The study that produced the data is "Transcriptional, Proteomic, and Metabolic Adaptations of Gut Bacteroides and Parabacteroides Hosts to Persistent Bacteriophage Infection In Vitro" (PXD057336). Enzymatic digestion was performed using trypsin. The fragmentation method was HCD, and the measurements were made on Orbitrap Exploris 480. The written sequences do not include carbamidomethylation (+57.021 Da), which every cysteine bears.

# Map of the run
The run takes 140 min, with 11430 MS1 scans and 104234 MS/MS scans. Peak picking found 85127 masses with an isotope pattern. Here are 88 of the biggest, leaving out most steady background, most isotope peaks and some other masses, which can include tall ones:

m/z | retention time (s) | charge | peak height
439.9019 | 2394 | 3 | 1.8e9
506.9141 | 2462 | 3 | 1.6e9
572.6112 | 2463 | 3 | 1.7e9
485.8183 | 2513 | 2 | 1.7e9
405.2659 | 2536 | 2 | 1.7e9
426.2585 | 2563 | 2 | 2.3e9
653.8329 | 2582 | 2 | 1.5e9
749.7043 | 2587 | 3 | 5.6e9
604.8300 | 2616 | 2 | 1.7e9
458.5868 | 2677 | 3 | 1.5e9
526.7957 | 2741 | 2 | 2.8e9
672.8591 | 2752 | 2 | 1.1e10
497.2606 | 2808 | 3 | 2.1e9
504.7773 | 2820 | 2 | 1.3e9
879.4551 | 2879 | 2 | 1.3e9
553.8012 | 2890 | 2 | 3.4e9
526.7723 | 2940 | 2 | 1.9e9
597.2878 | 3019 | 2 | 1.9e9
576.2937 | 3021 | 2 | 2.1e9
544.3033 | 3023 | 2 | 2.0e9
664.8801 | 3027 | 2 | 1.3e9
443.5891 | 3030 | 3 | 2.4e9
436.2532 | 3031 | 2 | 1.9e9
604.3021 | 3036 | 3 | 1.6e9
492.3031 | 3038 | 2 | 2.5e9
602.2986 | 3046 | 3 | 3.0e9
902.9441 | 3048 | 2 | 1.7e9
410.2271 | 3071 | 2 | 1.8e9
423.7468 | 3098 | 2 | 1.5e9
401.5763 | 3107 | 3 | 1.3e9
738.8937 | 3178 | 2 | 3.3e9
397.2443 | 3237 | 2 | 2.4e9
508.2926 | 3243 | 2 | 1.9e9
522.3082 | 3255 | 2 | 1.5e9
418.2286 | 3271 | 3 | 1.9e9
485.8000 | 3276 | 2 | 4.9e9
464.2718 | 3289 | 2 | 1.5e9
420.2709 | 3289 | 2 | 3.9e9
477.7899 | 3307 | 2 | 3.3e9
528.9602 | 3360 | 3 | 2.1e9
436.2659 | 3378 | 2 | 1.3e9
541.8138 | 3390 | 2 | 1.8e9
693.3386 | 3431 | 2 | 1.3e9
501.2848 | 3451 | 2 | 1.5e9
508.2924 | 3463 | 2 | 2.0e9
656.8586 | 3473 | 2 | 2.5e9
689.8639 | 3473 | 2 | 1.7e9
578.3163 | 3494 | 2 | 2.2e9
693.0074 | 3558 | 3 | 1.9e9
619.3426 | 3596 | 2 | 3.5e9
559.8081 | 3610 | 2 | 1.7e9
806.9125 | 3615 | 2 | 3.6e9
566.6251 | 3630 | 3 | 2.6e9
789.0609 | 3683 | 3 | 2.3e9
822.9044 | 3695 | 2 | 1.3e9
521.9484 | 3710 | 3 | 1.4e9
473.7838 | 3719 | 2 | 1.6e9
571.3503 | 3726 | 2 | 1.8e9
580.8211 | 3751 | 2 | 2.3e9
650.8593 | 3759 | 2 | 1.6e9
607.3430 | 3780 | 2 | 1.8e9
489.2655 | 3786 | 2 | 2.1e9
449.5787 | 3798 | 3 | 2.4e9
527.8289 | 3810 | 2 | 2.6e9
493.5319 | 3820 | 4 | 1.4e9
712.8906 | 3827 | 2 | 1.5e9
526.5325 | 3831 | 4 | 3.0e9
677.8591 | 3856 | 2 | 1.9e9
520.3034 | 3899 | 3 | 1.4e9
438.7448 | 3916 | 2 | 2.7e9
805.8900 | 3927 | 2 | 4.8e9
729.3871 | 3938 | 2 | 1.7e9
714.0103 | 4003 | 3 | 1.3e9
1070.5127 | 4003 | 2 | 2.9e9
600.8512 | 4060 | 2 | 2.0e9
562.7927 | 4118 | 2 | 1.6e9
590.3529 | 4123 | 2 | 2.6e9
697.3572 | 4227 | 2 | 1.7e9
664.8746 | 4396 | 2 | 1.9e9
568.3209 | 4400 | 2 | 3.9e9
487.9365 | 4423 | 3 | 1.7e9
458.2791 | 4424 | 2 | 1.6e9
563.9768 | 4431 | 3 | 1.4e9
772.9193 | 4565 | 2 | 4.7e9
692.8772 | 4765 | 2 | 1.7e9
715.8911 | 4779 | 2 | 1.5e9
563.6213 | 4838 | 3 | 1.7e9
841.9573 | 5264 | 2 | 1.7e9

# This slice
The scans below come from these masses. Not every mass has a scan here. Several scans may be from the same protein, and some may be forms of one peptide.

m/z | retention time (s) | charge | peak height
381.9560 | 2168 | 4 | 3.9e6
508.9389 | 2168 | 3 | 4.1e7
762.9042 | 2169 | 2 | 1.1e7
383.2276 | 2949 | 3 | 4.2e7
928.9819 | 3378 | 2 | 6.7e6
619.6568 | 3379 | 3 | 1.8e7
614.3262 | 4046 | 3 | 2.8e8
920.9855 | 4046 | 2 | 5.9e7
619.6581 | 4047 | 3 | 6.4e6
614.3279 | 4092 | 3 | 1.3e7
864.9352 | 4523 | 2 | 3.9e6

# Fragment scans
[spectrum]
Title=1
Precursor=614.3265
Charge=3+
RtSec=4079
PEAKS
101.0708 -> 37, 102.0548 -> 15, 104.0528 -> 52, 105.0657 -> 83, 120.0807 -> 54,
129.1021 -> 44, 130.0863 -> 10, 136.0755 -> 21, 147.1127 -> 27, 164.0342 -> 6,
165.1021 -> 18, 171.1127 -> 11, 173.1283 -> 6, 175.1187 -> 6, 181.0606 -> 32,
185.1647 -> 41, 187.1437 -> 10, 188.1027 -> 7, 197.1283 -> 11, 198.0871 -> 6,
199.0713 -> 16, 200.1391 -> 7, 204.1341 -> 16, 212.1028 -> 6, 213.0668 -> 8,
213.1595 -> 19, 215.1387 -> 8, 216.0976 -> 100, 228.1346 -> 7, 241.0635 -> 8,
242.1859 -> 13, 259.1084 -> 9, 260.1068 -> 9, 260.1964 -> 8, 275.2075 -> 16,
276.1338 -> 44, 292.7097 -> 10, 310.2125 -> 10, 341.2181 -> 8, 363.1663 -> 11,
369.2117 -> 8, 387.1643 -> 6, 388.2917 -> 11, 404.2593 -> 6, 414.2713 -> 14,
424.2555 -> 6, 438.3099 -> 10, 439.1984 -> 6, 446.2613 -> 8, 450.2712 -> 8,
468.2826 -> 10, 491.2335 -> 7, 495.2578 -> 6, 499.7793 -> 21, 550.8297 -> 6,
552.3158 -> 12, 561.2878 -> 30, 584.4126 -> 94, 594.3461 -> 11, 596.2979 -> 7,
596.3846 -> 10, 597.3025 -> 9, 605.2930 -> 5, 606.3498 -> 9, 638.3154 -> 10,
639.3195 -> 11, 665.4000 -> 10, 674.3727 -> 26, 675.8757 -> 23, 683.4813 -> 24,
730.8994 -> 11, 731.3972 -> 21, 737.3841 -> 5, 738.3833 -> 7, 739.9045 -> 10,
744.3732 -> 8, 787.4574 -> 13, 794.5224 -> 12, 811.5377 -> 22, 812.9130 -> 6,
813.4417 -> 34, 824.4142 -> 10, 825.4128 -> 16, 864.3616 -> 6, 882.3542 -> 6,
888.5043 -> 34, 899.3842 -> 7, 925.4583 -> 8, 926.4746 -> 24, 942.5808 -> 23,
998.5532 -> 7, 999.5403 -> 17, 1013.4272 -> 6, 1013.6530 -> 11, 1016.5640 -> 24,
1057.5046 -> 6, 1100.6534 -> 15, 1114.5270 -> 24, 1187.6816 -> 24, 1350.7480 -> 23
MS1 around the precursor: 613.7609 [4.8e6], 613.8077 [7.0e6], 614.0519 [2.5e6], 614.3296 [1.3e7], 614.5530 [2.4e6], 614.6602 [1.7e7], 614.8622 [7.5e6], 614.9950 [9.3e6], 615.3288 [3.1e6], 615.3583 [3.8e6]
Best candidate: SQFQYSSAMQVPVLKK [secure, 99%]
Peak annotations: 147.1127 (y1); 275.2075 (y2); 388.2917 (y3); 584.4126 (y5); 292.7097 (y5(2+)); 683.4813 (y6); 811.5377 (y7); 942.5808 (y8); 1100.6534 (y10); 550.8297 (y10(2+)); 1187.6816 (y11); 594.3461 (y11(2+)); 1350.7480 (y12); 675.8757 (y12(2+)); 739.9045 (y13(2+)); 813.4417 (y14(2+)); 216.0976 (b2); 363.1663 (b3); 899.3842 (b8); 129.1021 (y1-H2O); 130.0863 (y1-NH3); 730.8994 (y13-H2O(2+)); 731.3972 (y13-NH3(2+)); 198.0871 (b2-H2O); 199.0713 (b2-NH3); 882.3542 (b8-NH3); 188.1027 (a2); 185.1647 (internal-VL-CO); 197.1283 (internal-VP); 200.1391 (internal-QV-CO); 213.1595 (internal-VL); 228.1346 (internal-QV); 242.1859 (internal-LK); 260.1068 (internal-MQ); 276.1338 (internal-QF); 310.2125 (internal-PVL); 424.2555 (internal-QVPV); 438.3099 (internal-PVLK); 439.1984 (internal-FQY); 101.0708 (immonium Q); 104.0528 (immonium M); 120.0807 (immonium F); 136.0755 (immonium Y)
Likely co-fragmented peptide: IGMTSVFSAEGK, charge 2, m/z 613.81; its peaks: 171.1127 (b2); 204.1341 (y2); 638.3154 (y6); 737.3841 (y7); 824.4142 (y8); 925.4583 (y9)

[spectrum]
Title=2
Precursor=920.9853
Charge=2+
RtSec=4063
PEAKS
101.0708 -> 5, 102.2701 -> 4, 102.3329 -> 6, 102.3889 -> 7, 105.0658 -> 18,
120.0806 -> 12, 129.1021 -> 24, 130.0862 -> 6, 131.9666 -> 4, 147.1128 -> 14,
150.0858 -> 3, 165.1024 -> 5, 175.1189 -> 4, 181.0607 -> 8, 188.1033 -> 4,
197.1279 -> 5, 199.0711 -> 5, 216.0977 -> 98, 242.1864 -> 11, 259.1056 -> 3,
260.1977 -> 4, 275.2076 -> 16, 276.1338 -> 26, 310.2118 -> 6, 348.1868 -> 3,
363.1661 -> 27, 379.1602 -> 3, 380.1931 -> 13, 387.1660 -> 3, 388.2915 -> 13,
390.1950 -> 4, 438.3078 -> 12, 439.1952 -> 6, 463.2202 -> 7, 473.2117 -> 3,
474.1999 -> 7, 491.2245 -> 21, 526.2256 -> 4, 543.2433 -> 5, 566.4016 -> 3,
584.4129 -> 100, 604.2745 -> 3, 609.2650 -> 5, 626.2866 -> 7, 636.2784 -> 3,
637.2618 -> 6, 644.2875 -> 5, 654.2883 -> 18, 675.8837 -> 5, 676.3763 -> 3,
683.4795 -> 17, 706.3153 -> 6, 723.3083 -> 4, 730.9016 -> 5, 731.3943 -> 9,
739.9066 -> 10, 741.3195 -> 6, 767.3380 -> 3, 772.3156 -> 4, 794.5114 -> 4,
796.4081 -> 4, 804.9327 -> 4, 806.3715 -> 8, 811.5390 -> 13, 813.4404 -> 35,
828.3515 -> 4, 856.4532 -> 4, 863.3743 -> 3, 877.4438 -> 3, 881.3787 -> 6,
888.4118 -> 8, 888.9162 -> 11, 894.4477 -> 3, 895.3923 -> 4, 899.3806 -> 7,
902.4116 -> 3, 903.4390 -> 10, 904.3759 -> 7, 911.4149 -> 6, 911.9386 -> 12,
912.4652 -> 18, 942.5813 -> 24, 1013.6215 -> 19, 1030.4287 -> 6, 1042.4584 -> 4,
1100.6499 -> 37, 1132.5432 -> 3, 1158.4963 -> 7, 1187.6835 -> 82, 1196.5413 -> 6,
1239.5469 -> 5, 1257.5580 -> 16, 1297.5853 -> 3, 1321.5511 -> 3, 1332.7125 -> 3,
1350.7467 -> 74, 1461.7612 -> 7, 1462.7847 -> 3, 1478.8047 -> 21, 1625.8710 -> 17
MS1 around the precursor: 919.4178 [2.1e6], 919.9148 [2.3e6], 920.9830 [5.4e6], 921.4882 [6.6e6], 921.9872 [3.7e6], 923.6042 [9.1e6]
The same neutral mass as scan 1, in a different charge state and at about the same time. The peaks in common include that scan's y6, y7, y8, y10, y11, y12, y13(2+) and y14(2+).
Best candidate: SQFQYSSAMQVPVLKK [secure, 99%]
Peak annotations: 147.1128 (y1); 275.2076 (y2); 388.2915 (y3); 584.4129 (y5); 683.4795 (y6); 811.5390 (y7); 942.5813 (y8); 1013.6215 (y9); 1100.6499 (y10); 1187.6835 (y11); 1350.7467 (y12); 1478.8047 (y13); 739.9066 (y13(2+)); 1625.8710 (y14); 813.4404 (y14(2+)); 216.0977 (b2); 363.1661 (b3); 491.2245 (b4); 654.2883 (b5); 741.3195 (b6); 828.3515 (b7); 899.3806 (b8); 1030.4287 (b9); 1158.4963 (b10); 1257.5580 (b11); 129.1021 (y1-H2O); 130.0862 (y1-NH3); 794.5114 (y7-NH3); 730.9016 (y13-H2O(2+)); 731.3943 (y13-NH3(2+)); 804.9327 (y14-NH3(2+)); 199.0711 (b2-NH3); 473.2117 (b4-H2O); 474.1999 (b4-NH3); 636.2784 (b5-H2O); 637.2618 (b5-NH3); 723.3083 (b6-H2O); 881.3787 (b8-H2O); 1239.5469 (b11-H2O); 188.1033 (a2); 912.4652 (precursor-NH3(2+)); 197.1279 (internal-VP); 242.1864 (internal-LK); 276.1338 (internal-QF); 310.2118 (internal-PVL); 379.1602 (internal-QYS); 438.3078 (internal-PVLK); 439.1952 (internal-FQY); 526.2256 (internal-FQYS); 101.0708 (immonium Q); 120.0806 (immonium F)

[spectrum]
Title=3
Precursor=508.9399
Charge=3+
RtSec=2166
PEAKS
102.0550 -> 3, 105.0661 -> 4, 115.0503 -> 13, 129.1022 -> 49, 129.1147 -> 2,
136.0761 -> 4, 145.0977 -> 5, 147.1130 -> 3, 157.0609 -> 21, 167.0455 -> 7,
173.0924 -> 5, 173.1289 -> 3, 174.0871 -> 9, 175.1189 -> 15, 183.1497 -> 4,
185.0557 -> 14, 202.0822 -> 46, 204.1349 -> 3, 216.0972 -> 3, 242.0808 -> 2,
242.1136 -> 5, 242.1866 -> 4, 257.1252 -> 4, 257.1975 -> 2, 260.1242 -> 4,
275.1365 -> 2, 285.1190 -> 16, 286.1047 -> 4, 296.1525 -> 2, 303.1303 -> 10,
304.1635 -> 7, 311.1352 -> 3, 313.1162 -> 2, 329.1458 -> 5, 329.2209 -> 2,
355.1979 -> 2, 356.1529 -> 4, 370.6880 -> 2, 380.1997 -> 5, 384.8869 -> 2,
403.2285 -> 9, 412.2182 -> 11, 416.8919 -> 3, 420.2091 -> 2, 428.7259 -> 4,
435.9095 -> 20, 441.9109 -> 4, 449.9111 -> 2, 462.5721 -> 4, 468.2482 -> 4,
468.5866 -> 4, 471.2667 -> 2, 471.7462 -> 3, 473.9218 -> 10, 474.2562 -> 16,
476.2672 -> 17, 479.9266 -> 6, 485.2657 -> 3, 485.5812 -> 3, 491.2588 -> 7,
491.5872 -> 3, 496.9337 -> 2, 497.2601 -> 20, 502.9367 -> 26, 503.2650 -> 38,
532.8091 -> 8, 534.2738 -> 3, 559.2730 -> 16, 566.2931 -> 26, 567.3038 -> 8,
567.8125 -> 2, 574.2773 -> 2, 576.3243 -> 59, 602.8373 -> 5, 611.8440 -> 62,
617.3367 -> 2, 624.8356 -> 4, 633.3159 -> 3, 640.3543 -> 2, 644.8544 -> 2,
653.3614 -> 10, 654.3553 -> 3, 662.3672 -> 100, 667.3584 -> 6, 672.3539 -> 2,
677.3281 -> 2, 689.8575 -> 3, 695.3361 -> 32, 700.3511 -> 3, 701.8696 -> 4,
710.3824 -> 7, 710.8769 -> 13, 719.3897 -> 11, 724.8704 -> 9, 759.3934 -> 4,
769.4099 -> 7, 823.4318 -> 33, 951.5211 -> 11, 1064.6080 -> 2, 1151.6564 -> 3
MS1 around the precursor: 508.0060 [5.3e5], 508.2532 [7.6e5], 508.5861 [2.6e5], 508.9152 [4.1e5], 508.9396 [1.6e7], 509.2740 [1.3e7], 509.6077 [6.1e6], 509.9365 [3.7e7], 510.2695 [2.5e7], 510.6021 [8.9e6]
Best candidate: SNTASLKKEYVER [secure, 99%]
Peak annotations: 175.1189 (y1); 304.1635 (y2); 403.2285 (y3); 566.2931 (y4); 695.3361 (y5); 823.4318 (y6); 412.2182 (y6(2+)); 951.5211 (y7); 476.2672 (y7(2+)); 1064.6080 (y8); 532.8091 (y8(2+)); 576.3243 (y9(2+)); 611.8440 (y10(2+)); 662.3672 (y11(2+)); 441.9109 (y11(3+)); 719.3897 (y12(2+)); 479.9266 (y12(3+)); 202.0822 (b2); 303.1303 (b3); 574.2773 (b6); 677.3281 (y5-H2O); 567.8125 (y9-NH3(2+)); 602.8373 (y10-H2O(2+)); 653.3614 (y11-H2O(2+)); 710.3824 (y12-H2O(2+)); 710.8769 (y12-NH3(2+)); 185.0557 (b2-NH3); 285.1190 (b3-H2O); 286.1047 (b3-NH3); 356.1529 (b4-H2O); 471.7462 (b9-NH3(2+)); 174.0871 (a2); 275.1365 (a3); 502.9367 (precursor-H2O(3+)); 503.2650 (precursor-NH3(3+)); 145.0977 (internal-TA-CO); 173.0924 (internal-TA); 216.0972 (internal-NT); 242.1136 (internal-TAS-H2O); 242.1866 (internal-LK); 257.1975 (internal-KK); 260.1242 (internal-TAS); 329.2209 (internal-SLK); 102.0550 (immonium E); 129.1147 (immonium R); 136.0761 (immonium Y)
Likely co-fragmented peptide: KGPNHGPAPIPEEGK, charge 3, m/z 509.94; its peaks: 147.1130 (y1); 204.1349 (y2); 559.2730 (y5); 672.3539 (y6); 759.3934 (b8); 769.4099 (y7)

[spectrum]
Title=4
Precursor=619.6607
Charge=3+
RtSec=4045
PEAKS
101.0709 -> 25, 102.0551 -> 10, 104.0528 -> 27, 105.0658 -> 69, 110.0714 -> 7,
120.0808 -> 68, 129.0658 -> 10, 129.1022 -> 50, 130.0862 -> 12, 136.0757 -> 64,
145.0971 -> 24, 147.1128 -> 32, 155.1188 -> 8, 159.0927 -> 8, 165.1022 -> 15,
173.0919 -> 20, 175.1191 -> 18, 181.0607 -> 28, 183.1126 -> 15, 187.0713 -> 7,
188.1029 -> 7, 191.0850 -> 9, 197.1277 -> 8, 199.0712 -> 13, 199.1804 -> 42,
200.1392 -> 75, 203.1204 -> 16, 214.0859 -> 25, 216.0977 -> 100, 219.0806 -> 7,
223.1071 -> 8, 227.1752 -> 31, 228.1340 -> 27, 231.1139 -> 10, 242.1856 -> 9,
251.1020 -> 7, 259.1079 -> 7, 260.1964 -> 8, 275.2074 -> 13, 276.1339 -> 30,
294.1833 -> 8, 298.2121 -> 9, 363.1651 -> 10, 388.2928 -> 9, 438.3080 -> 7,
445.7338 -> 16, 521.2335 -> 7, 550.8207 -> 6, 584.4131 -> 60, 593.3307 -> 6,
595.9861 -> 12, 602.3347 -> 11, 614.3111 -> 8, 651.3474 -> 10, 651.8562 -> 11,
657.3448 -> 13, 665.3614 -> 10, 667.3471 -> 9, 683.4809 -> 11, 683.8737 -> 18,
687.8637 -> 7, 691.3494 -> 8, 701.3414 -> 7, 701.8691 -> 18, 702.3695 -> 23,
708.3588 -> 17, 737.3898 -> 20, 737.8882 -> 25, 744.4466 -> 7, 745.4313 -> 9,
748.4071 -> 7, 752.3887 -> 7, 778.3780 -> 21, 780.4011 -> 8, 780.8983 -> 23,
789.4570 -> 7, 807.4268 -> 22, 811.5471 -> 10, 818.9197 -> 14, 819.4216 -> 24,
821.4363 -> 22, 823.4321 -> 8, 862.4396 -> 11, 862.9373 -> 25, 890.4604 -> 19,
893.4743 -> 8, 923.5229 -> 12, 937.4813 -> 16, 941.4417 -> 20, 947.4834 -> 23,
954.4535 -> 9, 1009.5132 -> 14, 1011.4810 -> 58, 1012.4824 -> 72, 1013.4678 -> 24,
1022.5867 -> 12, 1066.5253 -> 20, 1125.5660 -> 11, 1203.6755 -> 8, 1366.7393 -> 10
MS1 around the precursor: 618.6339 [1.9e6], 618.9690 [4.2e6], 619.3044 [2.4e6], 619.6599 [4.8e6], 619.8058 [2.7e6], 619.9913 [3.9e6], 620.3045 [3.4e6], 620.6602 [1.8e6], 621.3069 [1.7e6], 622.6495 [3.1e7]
Relative to scan 1, this peptide measures about 16.00 Da heavier. Shared peaks include that scan's b2, b3, y1, y2, y3, y5, y6 and y7. Moved by the same mass, divided by the ion's charge: scan 1's y11 to 1203.6755, y12 to 1366.7393, y12(2+) to 683.8737, y14(2+) to 821.4363.
Best candidate: SQFQYSSAM[Oxidation]QVPVLKK [probable, 90%]
Peak annotations: 147.1128 (y1); 275.2074 (y2); 388.2928 (y3); 584.4131 (y5); 683.4809 (y6); 811.5471 (y7); 1203.6755 (y11); 1366.7393 (y12); 683.8737 (y12(2+)); 821.4363 (y14(2+)); 216.0977 (b2); 363.1651 (b3); 129.1022 (y1-H2O); 130.0862 (y1-NH3); 593.3307 (y11-H2O(2+)); 199.0712 (b2-NH3); 188.1029 (a2); 438.3080 (internal-PVLK); 101.0709 (immonium Q); 104.0528 (immonium M); 120.0808 (immonium F); 136.0757 (immonium Y)
Likely co-fragmented peptide: NLGM[Oxidation]VDAEVFK, charge 2, m/z 619.80; its peaks: 228.1340 (b2); 294.1833 (y2); 708.3588 (y6); 807.4268 (y7); 954.4535 (y8); 1011.4810 (y9)

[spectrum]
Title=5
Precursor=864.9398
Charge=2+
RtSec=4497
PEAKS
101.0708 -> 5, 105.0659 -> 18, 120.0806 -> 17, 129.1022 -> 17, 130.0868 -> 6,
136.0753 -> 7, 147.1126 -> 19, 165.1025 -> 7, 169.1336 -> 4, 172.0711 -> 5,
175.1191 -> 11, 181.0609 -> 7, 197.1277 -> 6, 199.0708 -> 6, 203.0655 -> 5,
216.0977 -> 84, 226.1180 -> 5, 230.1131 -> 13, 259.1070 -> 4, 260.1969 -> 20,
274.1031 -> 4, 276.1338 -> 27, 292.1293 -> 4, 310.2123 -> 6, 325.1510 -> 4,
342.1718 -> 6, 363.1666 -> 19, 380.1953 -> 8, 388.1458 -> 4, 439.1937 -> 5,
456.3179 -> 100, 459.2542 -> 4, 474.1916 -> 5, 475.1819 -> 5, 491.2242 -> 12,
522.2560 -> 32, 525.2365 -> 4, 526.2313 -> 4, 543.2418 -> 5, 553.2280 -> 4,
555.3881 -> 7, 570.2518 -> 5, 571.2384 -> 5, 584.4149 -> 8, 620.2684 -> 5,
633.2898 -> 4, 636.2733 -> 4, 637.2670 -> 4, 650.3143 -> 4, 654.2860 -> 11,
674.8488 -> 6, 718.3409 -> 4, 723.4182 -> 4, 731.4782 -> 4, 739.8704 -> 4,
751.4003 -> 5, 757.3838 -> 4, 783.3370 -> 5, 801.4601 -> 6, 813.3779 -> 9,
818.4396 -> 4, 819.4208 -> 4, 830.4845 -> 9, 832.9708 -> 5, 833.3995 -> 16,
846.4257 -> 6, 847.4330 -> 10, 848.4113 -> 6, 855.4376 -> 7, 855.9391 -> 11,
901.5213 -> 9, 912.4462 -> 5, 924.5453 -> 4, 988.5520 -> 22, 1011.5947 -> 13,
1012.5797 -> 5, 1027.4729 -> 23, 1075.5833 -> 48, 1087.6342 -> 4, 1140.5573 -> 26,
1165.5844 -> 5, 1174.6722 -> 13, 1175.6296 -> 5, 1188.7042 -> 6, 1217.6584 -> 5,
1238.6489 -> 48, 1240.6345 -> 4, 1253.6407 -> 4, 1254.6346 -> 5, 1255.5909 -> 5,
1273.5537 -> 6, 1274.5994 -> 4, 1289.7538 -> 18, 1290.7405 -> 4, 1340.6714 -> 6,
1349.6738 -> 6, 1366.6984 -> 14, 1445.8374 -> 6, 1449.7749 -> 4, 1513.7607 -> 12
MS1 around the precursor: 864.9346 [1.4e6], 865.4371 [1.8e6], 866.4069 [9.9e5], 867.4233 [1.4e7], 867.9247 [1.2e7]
Relative to scan 4, this peptide measures about 128.10 Da lighter. Shared peaks include that scan's b2, b3 and y1. Moved by the same mass: that scan's y3 to 260.1969 (y2 here), y5 to 456.3179 (y4 here), y6 to 555.3881 (y5 here), y11 to 1075.5833 (y10 here), y12 to 1238.6489 (y11 here).
Best candidate: SQFQYSSAM[Oxidation]QVPVLK [probable, 90%]
Peak annotations: 147.1126 (y1); 260.1969 (y2); 456.3179 (y4); 555.3881 (y5); 830.4845 (y7); 901.5213 (y8); 988.5520 (y9); 1075.5833 (y10); 1238.6489 (y11); 1366.6984 (y12); 1513.7607 (y13); 757.3838 (y13(2+)); 216.0977 (b2); 363.1666 (b3); 491.2242 (b4); 654.2860 (b5); 1273.5537 (b11); 129.1022 (y1-H2O); 130.0868 (y1-NH3); 924.5453 (y9-CH4SO); 1349.6738 (y12-NH3); 674.8488 (y12-H2O(2+)); 1449.7749 (y13-CH4SO); 199.0708 (b2-NH3); 474.1916 (b4-NH3); 636.2733 (b5-H2O); 637.2670 (b5-NH3); 855.9391 (precursor-H2O(2+)); 169.1336 (internal-VP-CO); 197.1277 (internal-VP); 276.1338 (internal-QF); 292.1293 (internal-QY); 310.2123 (internal-PVL); 526.2313 (internal-FQYS); 101.0708 (immonium Q); 120.0806 (immonium F); 136.0753 (immonium Y)

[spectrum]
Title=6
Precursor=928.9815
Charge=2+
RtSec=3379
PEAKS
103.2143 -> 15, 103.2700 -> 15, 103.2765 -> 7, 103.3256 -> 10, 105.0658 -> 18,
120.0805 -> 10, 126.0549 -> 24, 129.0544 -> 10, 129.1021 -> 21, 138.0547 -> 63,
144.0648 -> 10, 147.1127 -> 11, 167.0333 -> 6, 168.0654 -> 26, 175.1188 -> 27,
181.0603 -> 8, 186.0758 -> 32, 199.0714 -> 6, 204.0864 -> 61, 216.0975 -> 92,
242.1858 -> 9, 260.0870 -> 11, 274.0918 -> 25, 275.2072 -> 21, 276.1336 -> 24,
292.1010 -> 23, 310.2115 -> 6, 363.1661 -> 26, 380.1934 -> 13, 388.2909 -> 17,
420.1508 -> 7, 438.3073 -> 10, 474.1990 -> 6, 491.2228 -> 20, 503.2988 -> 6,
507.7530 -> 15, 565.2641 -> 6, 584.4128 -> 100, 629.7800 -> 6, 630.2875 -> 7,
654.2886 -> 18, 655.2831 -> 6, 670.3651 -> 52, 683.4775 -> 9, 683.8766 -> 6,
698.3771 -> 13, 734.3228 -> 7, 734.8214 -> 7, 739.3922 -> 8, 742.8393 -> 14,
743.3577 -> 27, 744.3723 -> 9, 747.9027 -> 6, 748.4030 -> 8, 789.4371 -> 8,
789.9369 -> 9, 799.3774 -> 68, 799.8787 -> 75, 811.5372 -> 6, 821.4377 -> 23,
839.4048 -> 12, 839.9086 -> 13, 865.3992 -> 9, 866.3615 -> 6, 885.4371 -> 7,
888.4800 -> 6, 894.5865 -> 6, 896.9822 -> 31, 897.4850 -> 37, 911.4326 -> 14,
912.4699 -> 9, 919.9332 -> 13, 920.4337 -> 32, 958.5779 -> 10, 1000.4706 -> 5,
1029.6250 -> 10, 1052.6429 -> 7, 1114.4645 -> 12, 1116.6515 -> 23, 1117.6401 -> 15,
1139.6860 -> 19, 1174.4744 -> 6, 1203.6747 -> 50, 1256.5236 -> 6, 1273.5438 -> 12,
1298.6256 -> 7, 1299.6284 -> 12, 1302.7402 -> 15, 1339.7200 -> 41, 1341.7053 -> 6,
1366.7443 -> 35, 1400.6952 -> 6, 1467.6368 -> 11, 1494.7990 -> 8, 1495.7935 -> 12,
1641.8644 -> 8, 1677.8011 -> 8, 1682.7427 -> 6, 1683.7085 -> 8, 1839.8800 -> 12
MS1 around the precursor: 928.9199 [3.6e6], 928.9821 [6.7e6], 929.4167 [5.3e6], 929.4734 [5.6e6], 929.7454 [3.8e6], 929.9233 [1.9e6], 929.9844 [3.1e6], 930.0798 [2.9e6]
Same neutral mass as scan 4, in a different charge state, but 11 min earlier. Recurring here: scan 4's y3, y5, y6, y7, y11, y12, y12(2+) and y14(2+).
Best candidate: SQFQYSSAM[Oxidation]QVPVLKK [secure, 99%]
Peak annotations: 147.1127 (y1); 275.2072 (y2); 388.2909 (y3); 584.4128 (y5); 683.4775 (y6); 811.5372 (y7); 958.5779 (y8); 1116.6515 (y10); 1203.6747 (y11); 1366.7443 (y12); 683.8766 (y12(2+)); 1494.7990 (y13); 747.9027 (y13(2+)); 1641.8644 (y14); 821.4377 (y14(2+)); 216.0975 (b2); 363.1661 (b3); 491.2228 (b4); 654.2886 (b5); 1174.4744 (b10); 1273.5438 (b11); 129.1021 (y1-H2O); 1052.6429 (y10-CH4SO); 1302.7402 (y12-CH4SO); 739.3922 (y13-NH3(2+)); 789.4371 (y14-CH4SO(2+)); 199.0714 (b2-NH3); 474.1990 (b4-NH3); 1256.5236 (b11-NH3); 896.9822 (precursor-CH4SO(2+)); 310.2115 (internal-PVL); 438.3073 (internal-PVLK); 120.0805 (immonium F); 748.4030 (y13(2+) 13C); 789.9369 (y14-CH4SO(2+) 13C); 897.4850 (precursor-CH4SO(2+) 13C); 1495.7935 (y13 13C)

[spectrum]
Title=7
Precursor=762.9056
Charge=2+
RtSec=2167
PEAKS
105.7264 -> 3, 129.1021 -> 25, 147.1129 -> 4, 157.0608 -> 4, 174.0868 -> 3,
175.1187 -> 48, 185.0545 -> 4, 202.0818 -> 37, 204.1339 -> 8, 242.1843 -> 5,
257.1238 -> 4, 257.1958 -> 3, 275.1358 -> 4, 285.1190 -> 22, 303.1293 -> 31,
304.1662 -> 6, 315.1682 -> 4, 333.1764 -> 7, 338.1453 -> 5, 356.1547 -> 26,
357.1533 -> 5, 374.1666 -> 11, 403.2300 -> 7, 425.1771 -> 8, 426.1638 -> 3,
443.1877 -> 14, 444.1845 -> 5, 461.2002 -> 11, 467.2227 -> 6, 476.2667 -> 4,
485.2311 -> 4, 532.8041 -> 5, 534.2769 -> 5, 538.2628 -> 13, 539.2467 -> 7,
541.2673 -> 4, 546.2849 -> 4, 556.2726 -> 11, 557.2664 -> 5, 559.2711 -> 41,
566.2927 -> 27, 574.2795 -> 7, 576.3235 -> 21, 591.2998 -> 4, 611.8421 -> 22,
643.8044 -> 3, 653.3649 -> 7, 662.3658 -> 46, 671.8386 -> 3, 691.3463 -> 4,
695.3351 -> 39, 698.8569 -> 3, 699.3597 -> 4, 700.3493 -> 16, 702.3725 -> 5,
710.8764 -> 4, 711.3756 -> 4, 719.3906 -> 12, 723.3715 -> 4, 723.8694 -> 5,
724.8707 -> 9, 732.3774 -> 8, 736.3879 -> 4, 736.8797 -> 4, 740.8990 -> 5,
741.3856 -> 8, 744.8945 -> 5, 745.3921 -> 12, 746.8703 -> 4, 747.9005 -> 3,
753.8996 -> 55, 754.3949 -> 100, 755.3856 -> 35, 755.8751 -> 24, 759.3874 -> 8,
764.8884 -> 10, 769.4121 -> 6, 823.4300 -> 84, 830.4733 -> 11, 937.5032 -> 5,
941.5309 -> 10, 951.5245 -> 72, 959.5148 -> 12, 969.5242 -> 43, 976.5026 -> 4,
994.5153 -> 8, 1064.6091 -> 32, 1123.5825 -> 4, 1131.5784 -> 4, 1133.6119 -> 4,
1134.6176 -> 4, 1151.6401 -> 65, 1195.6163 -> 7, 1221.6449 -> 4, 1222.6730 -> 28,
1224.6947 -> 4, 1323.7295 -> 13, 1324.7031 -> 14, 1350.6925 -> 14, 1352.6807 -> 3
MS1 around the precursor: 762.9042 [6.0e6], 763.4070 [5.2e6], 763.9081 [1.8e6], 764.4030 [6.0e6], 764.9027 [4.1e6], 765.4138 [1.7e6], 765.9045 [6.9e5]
The same neutral mass as scan 3, at another charge and at about the same time. Shared peaks include scan 3's y7, y7(2+), y8, y8(2+), y9(2+), y10(2+), y11(2+) and y12(2+).
Best candidate: SNTASLKKEYVER [secure, 99%]
Peak annotations: 175.1187 (y1); 403.2300 (y3); 566.2927 (y4); 695.3351 (y5); 823.4300 (y6); 951.5245 (y7); 476.2667 (y7(2+)); 1064.6091 (y8); 532.8041 (y8(2+)); 1151.6401 (y9); 576.3235 (y9(2+)); 1222.6730 (y10); 611.8421 (y10(2+)); 1323.7295 (y11); 662.3658 (y11(2+)); 719.3906 (y12(2+)); 202.0818 (b2); 303.1293 (b3); 374.1666 (b4); 461.2002 (b5); 574.2795 (b6); 702.3725 (b7); 830.4733 (b8); 959.5148 (b9); 1221.6449 (b11); 1350.6925 (b12); 1134.6176 (y9-NH3); 653.3649 (y11-H2O(2+)); 710.8764 (y12-NH3(2+)); 185.0545 (b2-NH3); 285.1190 (b3-H2O); 356.1547 (b4-H2O); 443.1877 (b5-H2O); 556.2726 (b6-H2O); 174.0868 (a2); 275.1358 (a3); 546.2849 (a6); 753.8996 (precursor-H2O(2+)); 754.3949 (precursor-NH3(2+)); 242.1843 (internal-LK); 257.1958 (internal-KK); 711.3756 (y12-NH3(2+) 13C)

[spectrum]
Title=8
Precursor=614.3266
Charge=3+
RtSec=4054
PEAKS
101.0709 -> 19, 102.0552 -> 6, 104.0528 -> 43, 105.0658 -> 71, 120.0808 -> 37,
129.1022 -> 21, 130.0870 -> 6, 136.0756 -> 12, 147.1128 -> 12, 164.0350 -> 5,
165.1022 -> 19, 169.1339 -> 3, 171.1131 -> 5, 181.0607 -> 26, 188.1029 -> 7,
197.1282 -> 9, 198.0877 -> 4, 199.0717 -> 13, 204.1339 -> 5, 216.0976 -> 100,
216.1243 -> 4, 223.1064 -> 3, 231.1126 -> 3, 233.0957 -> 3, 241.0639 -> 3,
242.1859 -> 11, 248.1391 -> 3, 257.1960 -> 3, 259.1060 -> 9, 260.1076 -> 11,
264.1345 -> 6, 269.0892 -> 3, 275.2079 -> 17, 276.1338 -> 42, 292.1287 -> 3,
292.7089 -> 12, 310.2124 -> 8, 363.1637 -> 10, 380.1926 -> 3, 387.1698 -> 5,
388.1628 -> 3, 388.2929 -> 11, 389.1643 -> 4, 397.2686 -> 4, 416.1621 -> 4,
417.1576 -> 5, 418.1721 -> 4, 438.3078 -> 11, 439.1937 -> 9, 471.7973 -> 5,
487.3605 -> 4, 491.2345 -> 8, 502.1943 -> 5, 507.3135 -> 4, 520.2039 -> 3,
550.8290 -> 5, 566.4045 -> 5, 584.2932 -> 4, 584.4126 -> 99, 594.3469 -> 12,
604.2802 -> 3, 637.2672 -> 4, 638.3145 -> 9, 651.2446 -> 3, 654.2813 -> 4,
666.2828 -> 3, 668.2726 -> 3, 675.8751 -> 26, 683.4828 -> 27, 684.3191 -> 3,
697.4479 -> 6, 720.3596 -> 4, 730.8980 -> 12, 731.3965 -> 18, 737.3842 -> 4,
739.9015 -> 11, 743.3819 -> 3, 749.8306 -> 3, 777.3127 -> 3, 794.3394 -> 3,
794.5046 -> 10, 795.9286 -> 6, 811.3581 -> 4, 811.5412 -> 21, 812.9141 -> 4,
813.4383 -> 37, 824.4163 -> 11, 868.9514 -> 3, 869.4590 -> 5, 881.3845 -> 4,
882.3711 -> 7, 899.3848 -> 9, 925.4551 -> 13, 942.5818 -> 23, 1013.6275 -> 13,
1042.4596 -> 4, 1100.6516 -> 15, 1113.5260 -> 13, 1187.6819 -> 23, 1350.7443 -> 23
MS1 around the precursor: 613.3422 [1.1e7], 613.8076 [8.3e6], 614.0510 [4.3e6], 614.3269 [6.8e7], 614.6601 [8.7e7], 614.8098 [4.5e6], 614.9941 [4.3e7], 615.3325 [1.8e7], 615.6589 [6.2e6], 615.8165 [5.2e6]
Same precursor as scan 1 and at about the same time. Shared peaks include scan 1's y10, y10(2+), y11, y11(2+), y12, y12(2+), y13(2+) and y14(2+).
Best candidate: SQFQYSSAMQVPVLKK [secure, 99%]
Peak annotations: 147.1128 (y1); 275.2079 (y2); 388.2929 (y3); 487.3605 (y4); 584.4126 (y5); 292.7089 (y5(2+)); 683.4828 (y6); 811.5412 (y7); 942.5818 (y8); 471.7973 (y8(2+)); 1013.6275 (y9); 507.3135 (y9(2+)); 1100.6516 (y10); 550.8290 (y10(2+)); 1187.6819 (y11); 594.3469 (y11(2+)); 1350.7443 (y12); 675.8751 (y12(2+)); 739.9015 (y13(2+)); 813.4383 (y14(2+)); 216.0976 (b2); 363.1637 (b3); 654.2813 (b5); 899.3848 (b8); 129.1022 (y1-H2O); 130.0870 (y1-NH3); 257.1960 (y2-H2O); 794.5046 (y7-NH3); 730.8980 (y13-H2O(2+)); 731.3965 (y13-NH3(2+)); 868.9514 (y15-NH3(2+)); 198.0877 (b2-H2O); 199.0717 (b2-NH3); 637.2672 (b5-NH3); 881.3845 (b8-H2O); 882.3711 (b8-NH3); 188.1029 (a2); 169.1339 (internal-VP-CO); 197.1282 (internal-VP); 242.1859 (internal-LK); 248.1391 (internal-QF-CO); 260.1076 (internal-MQ); 264.1345 (internal-QY-CO); 276.1338 (internal-QF); 292.1287 (internal-QY); 310.2124 (internal-PVL); 438.3078 (internal-PVLK); 101.0709 (immonium Q); 104.0528 (immonium M); 120.0808 (immonium F); 136.0756 (immonium Y); 869.4590 (y15-NH3(2+) 13C)
Likely co-fragmented peptide: IGMTSVFSAEGK, charge 2, m/z 613.81; its peaks: 171.1131 (b2); 204.1339 (y2); 638.3145 (y6); 737.3842 (y7); 824.4163 (y8); 1113.5260 (y11)

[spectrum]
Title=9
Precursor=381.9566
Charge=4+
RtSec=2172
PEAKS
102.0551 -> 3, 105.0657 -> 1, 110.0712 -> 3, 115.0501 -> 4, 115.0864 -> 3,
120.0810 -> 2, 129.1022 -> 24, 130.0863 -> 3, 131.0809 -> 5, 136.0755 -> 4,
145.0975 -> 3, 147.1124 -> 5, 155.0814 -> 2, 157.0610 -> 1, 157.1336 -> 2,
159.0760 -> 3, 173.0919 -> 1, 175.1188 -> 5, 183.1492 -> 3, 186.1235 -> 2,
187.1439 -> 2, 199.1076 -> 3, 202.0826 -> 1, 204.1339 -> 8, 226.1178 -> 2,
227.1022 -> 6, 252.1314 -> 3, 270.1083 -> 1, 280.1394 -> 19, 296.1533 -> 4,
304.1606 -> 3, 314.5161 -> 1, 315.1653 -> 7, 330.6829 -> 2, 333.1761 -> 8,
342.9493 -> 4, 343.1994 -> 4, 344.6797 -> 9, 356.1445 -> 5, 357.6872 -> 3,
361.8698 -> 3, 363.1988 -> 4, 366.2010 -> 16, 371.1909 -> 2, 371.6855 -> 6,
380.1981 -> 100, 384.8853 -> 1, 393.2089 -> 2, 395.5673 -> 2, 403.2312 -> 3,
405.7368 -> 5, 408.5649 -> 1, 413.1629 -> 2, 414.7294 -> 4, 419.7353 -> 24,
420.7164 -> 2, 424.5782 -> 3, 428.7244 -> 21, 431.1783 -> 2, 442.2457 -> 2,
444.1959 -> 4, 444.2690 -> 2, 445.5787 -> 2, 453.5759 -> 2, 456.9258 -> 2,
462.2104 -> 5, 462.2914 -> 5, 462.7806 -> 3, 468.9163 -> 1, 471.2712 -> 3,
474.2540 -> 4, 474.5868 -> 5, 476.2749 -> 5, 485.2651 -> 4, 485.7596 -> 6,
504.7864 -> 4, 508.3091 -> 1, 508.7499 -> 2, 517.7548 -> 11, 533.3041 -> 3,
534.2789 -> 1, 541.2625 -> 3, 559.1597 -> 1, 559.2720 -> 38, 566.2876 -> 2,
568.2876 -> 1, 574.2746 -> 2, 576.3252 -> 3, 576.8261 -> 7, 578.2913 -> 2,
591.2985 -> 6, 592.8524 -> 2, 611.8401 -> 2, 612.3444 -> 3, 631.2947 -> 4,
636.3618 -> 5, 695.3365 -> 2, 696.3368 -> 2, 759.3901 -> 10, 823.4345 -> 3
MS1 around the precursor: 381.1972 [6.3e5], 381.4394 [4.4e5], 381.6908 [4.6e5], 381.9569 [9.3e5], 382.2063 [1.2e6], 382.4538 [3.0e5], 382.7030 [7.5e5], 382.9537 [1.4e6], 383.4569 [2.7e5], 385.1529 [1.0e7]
The same neutral mass as scan 3, in a different charge state and at about the same time. Shared peaks include that scan's y2, y3, y4, y5, y6, y7(2+), y9(2+) and y10(2+).
Best candidate: SNTASLKKEYVER [probable, 90%]
Peak annotations: 175.1188 (y1); 304.1606 (y2); 403.2312 (y3); 566.2876 (y4); 695.3365 (y5); 823.4345 (y6); 476.2749 (y7(2+)); 576.3252 (y9(2+)); 611.8401 (y10(2+)); 202.0826 (b2); 574.2746 (b6); 102.0551 (immonium E); 136.0755 (immonium Y)
Likely co-fragmented peptide: KGPNHGPAPIPEEGK, charge 4, m/z 382.71; its peaks: 147.1124 (y1); 186.1235 (b2); 204.1339 (y2); 333.1761 (y3); 534.2789 (b5); 559.2720 (y5); 591.2985 (b6); 759.3901 (b8)

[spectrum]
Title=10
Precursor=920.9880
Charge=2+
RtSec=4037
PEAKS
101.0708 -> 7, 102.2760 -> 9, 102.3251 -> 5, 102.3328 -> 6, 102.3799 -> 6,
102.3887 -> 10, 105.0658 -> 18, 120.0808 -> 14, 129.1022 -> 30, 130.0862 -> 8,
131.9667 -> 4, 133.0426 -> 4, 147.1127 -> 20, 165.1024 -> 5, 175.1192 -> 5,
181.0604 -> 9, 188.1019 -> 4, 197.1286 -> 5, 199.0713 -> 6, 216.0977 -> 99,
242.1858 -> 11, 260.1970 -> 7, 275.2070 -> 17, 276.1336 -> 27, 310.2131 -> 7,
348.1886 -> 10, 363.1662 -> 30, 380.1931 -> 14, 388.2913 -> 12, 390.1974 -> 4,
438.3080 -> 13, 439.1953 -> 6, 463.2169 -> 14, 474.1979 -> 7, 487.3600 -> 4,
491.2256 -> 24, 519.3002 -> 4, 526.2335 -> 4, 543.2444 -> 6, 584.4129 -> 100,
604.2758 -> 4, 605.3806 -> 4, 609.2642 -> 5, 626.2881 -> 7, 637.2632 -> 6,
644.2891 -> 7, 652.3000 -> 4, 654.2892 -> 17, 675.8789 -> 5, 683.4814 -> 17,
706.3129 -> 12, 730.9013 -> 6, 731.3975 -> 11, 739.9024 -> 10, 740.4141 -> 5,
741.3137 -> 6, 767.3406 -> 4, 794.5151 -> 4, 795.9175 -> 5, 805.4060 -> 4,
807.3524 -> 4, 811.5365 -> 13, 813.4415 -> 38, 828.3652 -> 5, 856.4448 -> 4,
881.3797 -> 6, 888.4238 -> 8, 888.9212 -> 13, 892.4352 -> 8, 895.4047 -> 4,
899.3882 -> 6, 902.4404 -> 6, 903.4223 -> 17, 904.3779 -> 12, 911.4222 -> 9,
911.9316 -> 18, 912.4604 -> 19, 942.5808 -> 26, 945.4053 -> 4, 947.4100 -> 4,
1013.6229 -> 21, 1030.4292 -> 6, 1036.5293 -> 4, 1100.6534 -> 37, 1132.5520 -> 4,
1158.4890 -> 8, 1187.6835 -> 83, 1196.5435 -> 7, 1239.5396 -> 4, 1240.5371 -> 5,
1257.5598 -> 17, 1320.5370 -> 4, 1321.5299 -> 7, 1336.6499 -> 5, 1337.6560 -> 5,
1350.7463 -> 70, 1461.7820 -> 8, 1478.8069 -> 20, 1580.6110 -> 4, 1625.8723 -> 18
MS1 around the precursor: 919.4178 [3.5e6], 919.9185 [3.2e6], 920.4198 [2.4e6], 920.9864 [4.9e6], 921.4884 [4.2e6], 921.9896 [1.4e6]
The same neutral mass as scan 8, at another charge and at about the same time. Shared peaks include that scan's y8, y9, y10, y11, y12, y12(2+), y13(2+) and y14(2+).
Best candidate: SQFQYSSAMQVPVLKK [secure, 99%]
Peak annotations: 147.1127 (y1); 275.2070 (y2); 388.2913 (y3); 487.3600 (y4); 584.4129 (y5); 683.4814 (y6); 811.5365 (y7); 942.5808 (y8); 1013.6229 (y9); 1100.6534 (y10); 1187.6835 (y11); 1350.7463 (y12); 675.8789 (y12(2+)); 1478.8069 (y13); 739.9024 (y13(2+)); 1625.8723 (y14); 813.4415 (y14(2+)); 216.0977 (b2); 363.1662 (b3); 491.2256 (b4); 654.2892 (b5); 741.3137 (b6); 899.3882 (b8); 1030.4292 (b9); 1158.4890 (b10); 1257.5598 (b11); 129.1022 (y1-H2O); 130.0862 (y1-NH3); 794.5151 (y7-NH3); 1461.7820 (y13-NH3); 730.9013 (y13-H2O(2+)); 731.3975 (y13-NH3(2+)); 199.0713 (b2-NH3); 474.1979 (b4-NH3); 637.2632 (b5-NH3); 881.3797 (b8-H2O); 1239.5396 (b11-H2O); 1240.5371 (b11-NH3); 188.1019 (a2); 197.1286 (internal-VP); 242.1858 (internal-LK); 276.1336 (internal-QF); 310.2131 (internal-PVL); 438.3080 (internal-PVLK); 439.1953 (internal-FQY); 526.2335 (internal-FQYS); 101.0708 (immonium Q); 120.0808 (immonium F)

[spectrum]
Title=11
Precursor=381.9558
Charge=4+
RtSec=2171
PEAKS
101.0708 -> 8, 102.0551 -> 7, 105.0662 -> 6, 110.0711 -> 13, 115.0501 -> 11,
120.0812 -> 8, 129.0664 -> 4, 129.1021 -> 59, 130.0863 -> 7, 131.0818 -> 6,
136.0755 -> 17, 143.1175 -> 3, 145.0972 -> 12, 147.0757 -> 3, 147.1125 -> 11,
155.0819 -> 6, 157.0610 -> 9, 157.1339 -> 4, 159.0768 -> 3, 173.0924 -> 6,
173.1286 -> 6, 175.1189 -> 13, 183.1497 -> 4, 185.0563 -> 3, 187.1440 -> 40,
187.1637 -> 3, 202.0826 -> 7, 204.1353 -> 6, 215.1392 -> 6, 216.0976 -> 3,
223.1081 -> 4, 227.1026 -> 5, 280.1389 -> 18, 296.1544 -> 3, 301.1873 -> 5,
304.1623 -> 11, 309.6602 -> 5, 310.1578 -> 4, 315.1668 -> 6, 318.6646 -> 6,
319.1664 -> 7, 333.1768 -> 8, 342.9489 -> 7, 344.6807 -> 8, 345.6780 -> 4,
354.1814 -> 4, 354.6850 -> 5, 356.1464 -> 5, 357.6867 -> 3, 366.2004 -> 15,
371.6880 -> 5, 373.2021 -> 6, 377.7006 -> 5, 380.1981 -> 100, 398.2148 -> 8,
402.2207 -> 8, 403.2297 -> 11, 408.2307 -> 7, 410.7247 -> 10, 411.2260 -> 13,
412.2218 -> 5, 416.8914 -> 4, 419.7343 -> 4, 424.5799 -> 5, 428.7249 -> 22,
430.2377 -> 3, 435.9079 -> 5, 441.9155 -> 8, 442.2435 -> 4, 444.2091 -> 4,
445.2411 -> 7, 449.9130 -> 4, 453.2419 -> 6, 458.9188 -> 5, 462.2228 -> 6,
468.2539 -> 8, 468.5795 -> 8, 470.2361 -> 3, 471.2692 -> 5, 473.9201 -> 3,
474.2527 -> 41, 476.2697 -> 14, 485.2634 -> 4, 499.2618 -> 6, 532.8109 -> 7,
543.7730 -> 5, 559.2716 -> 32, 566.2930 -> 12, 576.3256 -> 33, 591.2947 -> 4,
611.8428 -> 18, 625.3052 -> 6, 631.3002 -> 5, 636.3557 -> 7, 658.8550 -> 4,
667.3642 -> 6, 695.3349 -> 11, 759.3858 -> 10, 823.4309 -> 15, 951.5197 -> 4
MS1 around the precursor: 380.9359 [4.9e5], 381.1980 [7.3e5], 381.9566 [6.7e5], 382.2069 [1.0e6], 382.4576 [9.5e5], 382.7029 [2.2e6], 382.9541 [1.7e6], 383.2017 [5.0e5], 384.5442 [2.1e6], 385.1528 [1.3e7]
The same neutral mass as scan 7, in a different charge state and at about the same time. The peaks in common include that scan's y4, y5, y6, y7, y7(2+), y8(2+), y9(2+) and y10(2+).
Best candidate: SNTASLKKEYVER [secure, 99%]
Peak annotations: 175.1189 (y1); 304.1623 (y2); 403.2297 (y3); 566.2930 (y4); 695.3349 (y5); 823.4309 (y6); 412.2218 (y6(2+)); 951.5197 (y7); 476.2697 (y7(2+)); 532.8109 (y8(2+)); 576.3256 (y9(2+)); 611.8428 (y10(2+)); 408.2307 (y10(3+)); 441.9155 (y11(3+)); 202.0826 (b2); 185.0563 (b2-NH3); 377.7006 (precursor-NH3(4+)); 102.0551 (immonium E); 136.0755 (immonium Y)
Likely co-fragmented peptide: KGPNHGPAPIPEEGK, charge 4, m/z 382.71; its peaks: 147.1125 (y1); 204.1353 (y2); 333.1768 (y3); 462.2228 (y4); 559.2716 (y5); 759.3858 (b8)

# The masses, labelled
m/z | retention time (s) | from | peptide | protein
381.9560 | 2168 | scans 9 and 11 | SNTASLKKEYVER | rplE
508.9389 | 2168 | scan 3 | SNTASLKKEYVER | rplE
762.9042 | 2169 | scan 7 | SNTASLKKEYVER | rplE
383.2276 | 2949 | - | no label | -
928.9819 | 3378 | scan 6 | SQFQYSSAM[Oxidation]QVPVLKK | rplE
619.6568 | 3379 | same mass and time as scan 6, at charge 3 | SQFQYSSAM[Oxidation]QVPVLKK | rplE
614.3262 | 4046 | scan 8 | SQFQYSSAMQVPVLKK | rplE
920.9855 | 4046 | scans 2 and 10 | SQFQYSSAMQVPVLKK | rplE
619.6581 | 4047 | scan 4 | SQFQYSSAM[Oxidation]QVPVLKK | rplE
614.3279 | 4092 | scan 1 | SQFQYSSAMQVPVLKK | rplE
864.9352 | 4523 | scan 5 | SQFQYSSAM[Oxidation]QVPVLK | rplE

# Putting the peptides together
- Scans 1, 2, 3, 4, 5, 6, 7, 8, 9, 10 and 11: 3 peptides of Large ribosomal subunit protein uL5 (rplE, A0A3E4IQH6, Bacteroides intestinalis). These scans cover residues 2-14 and 21-36 of its 185 residues.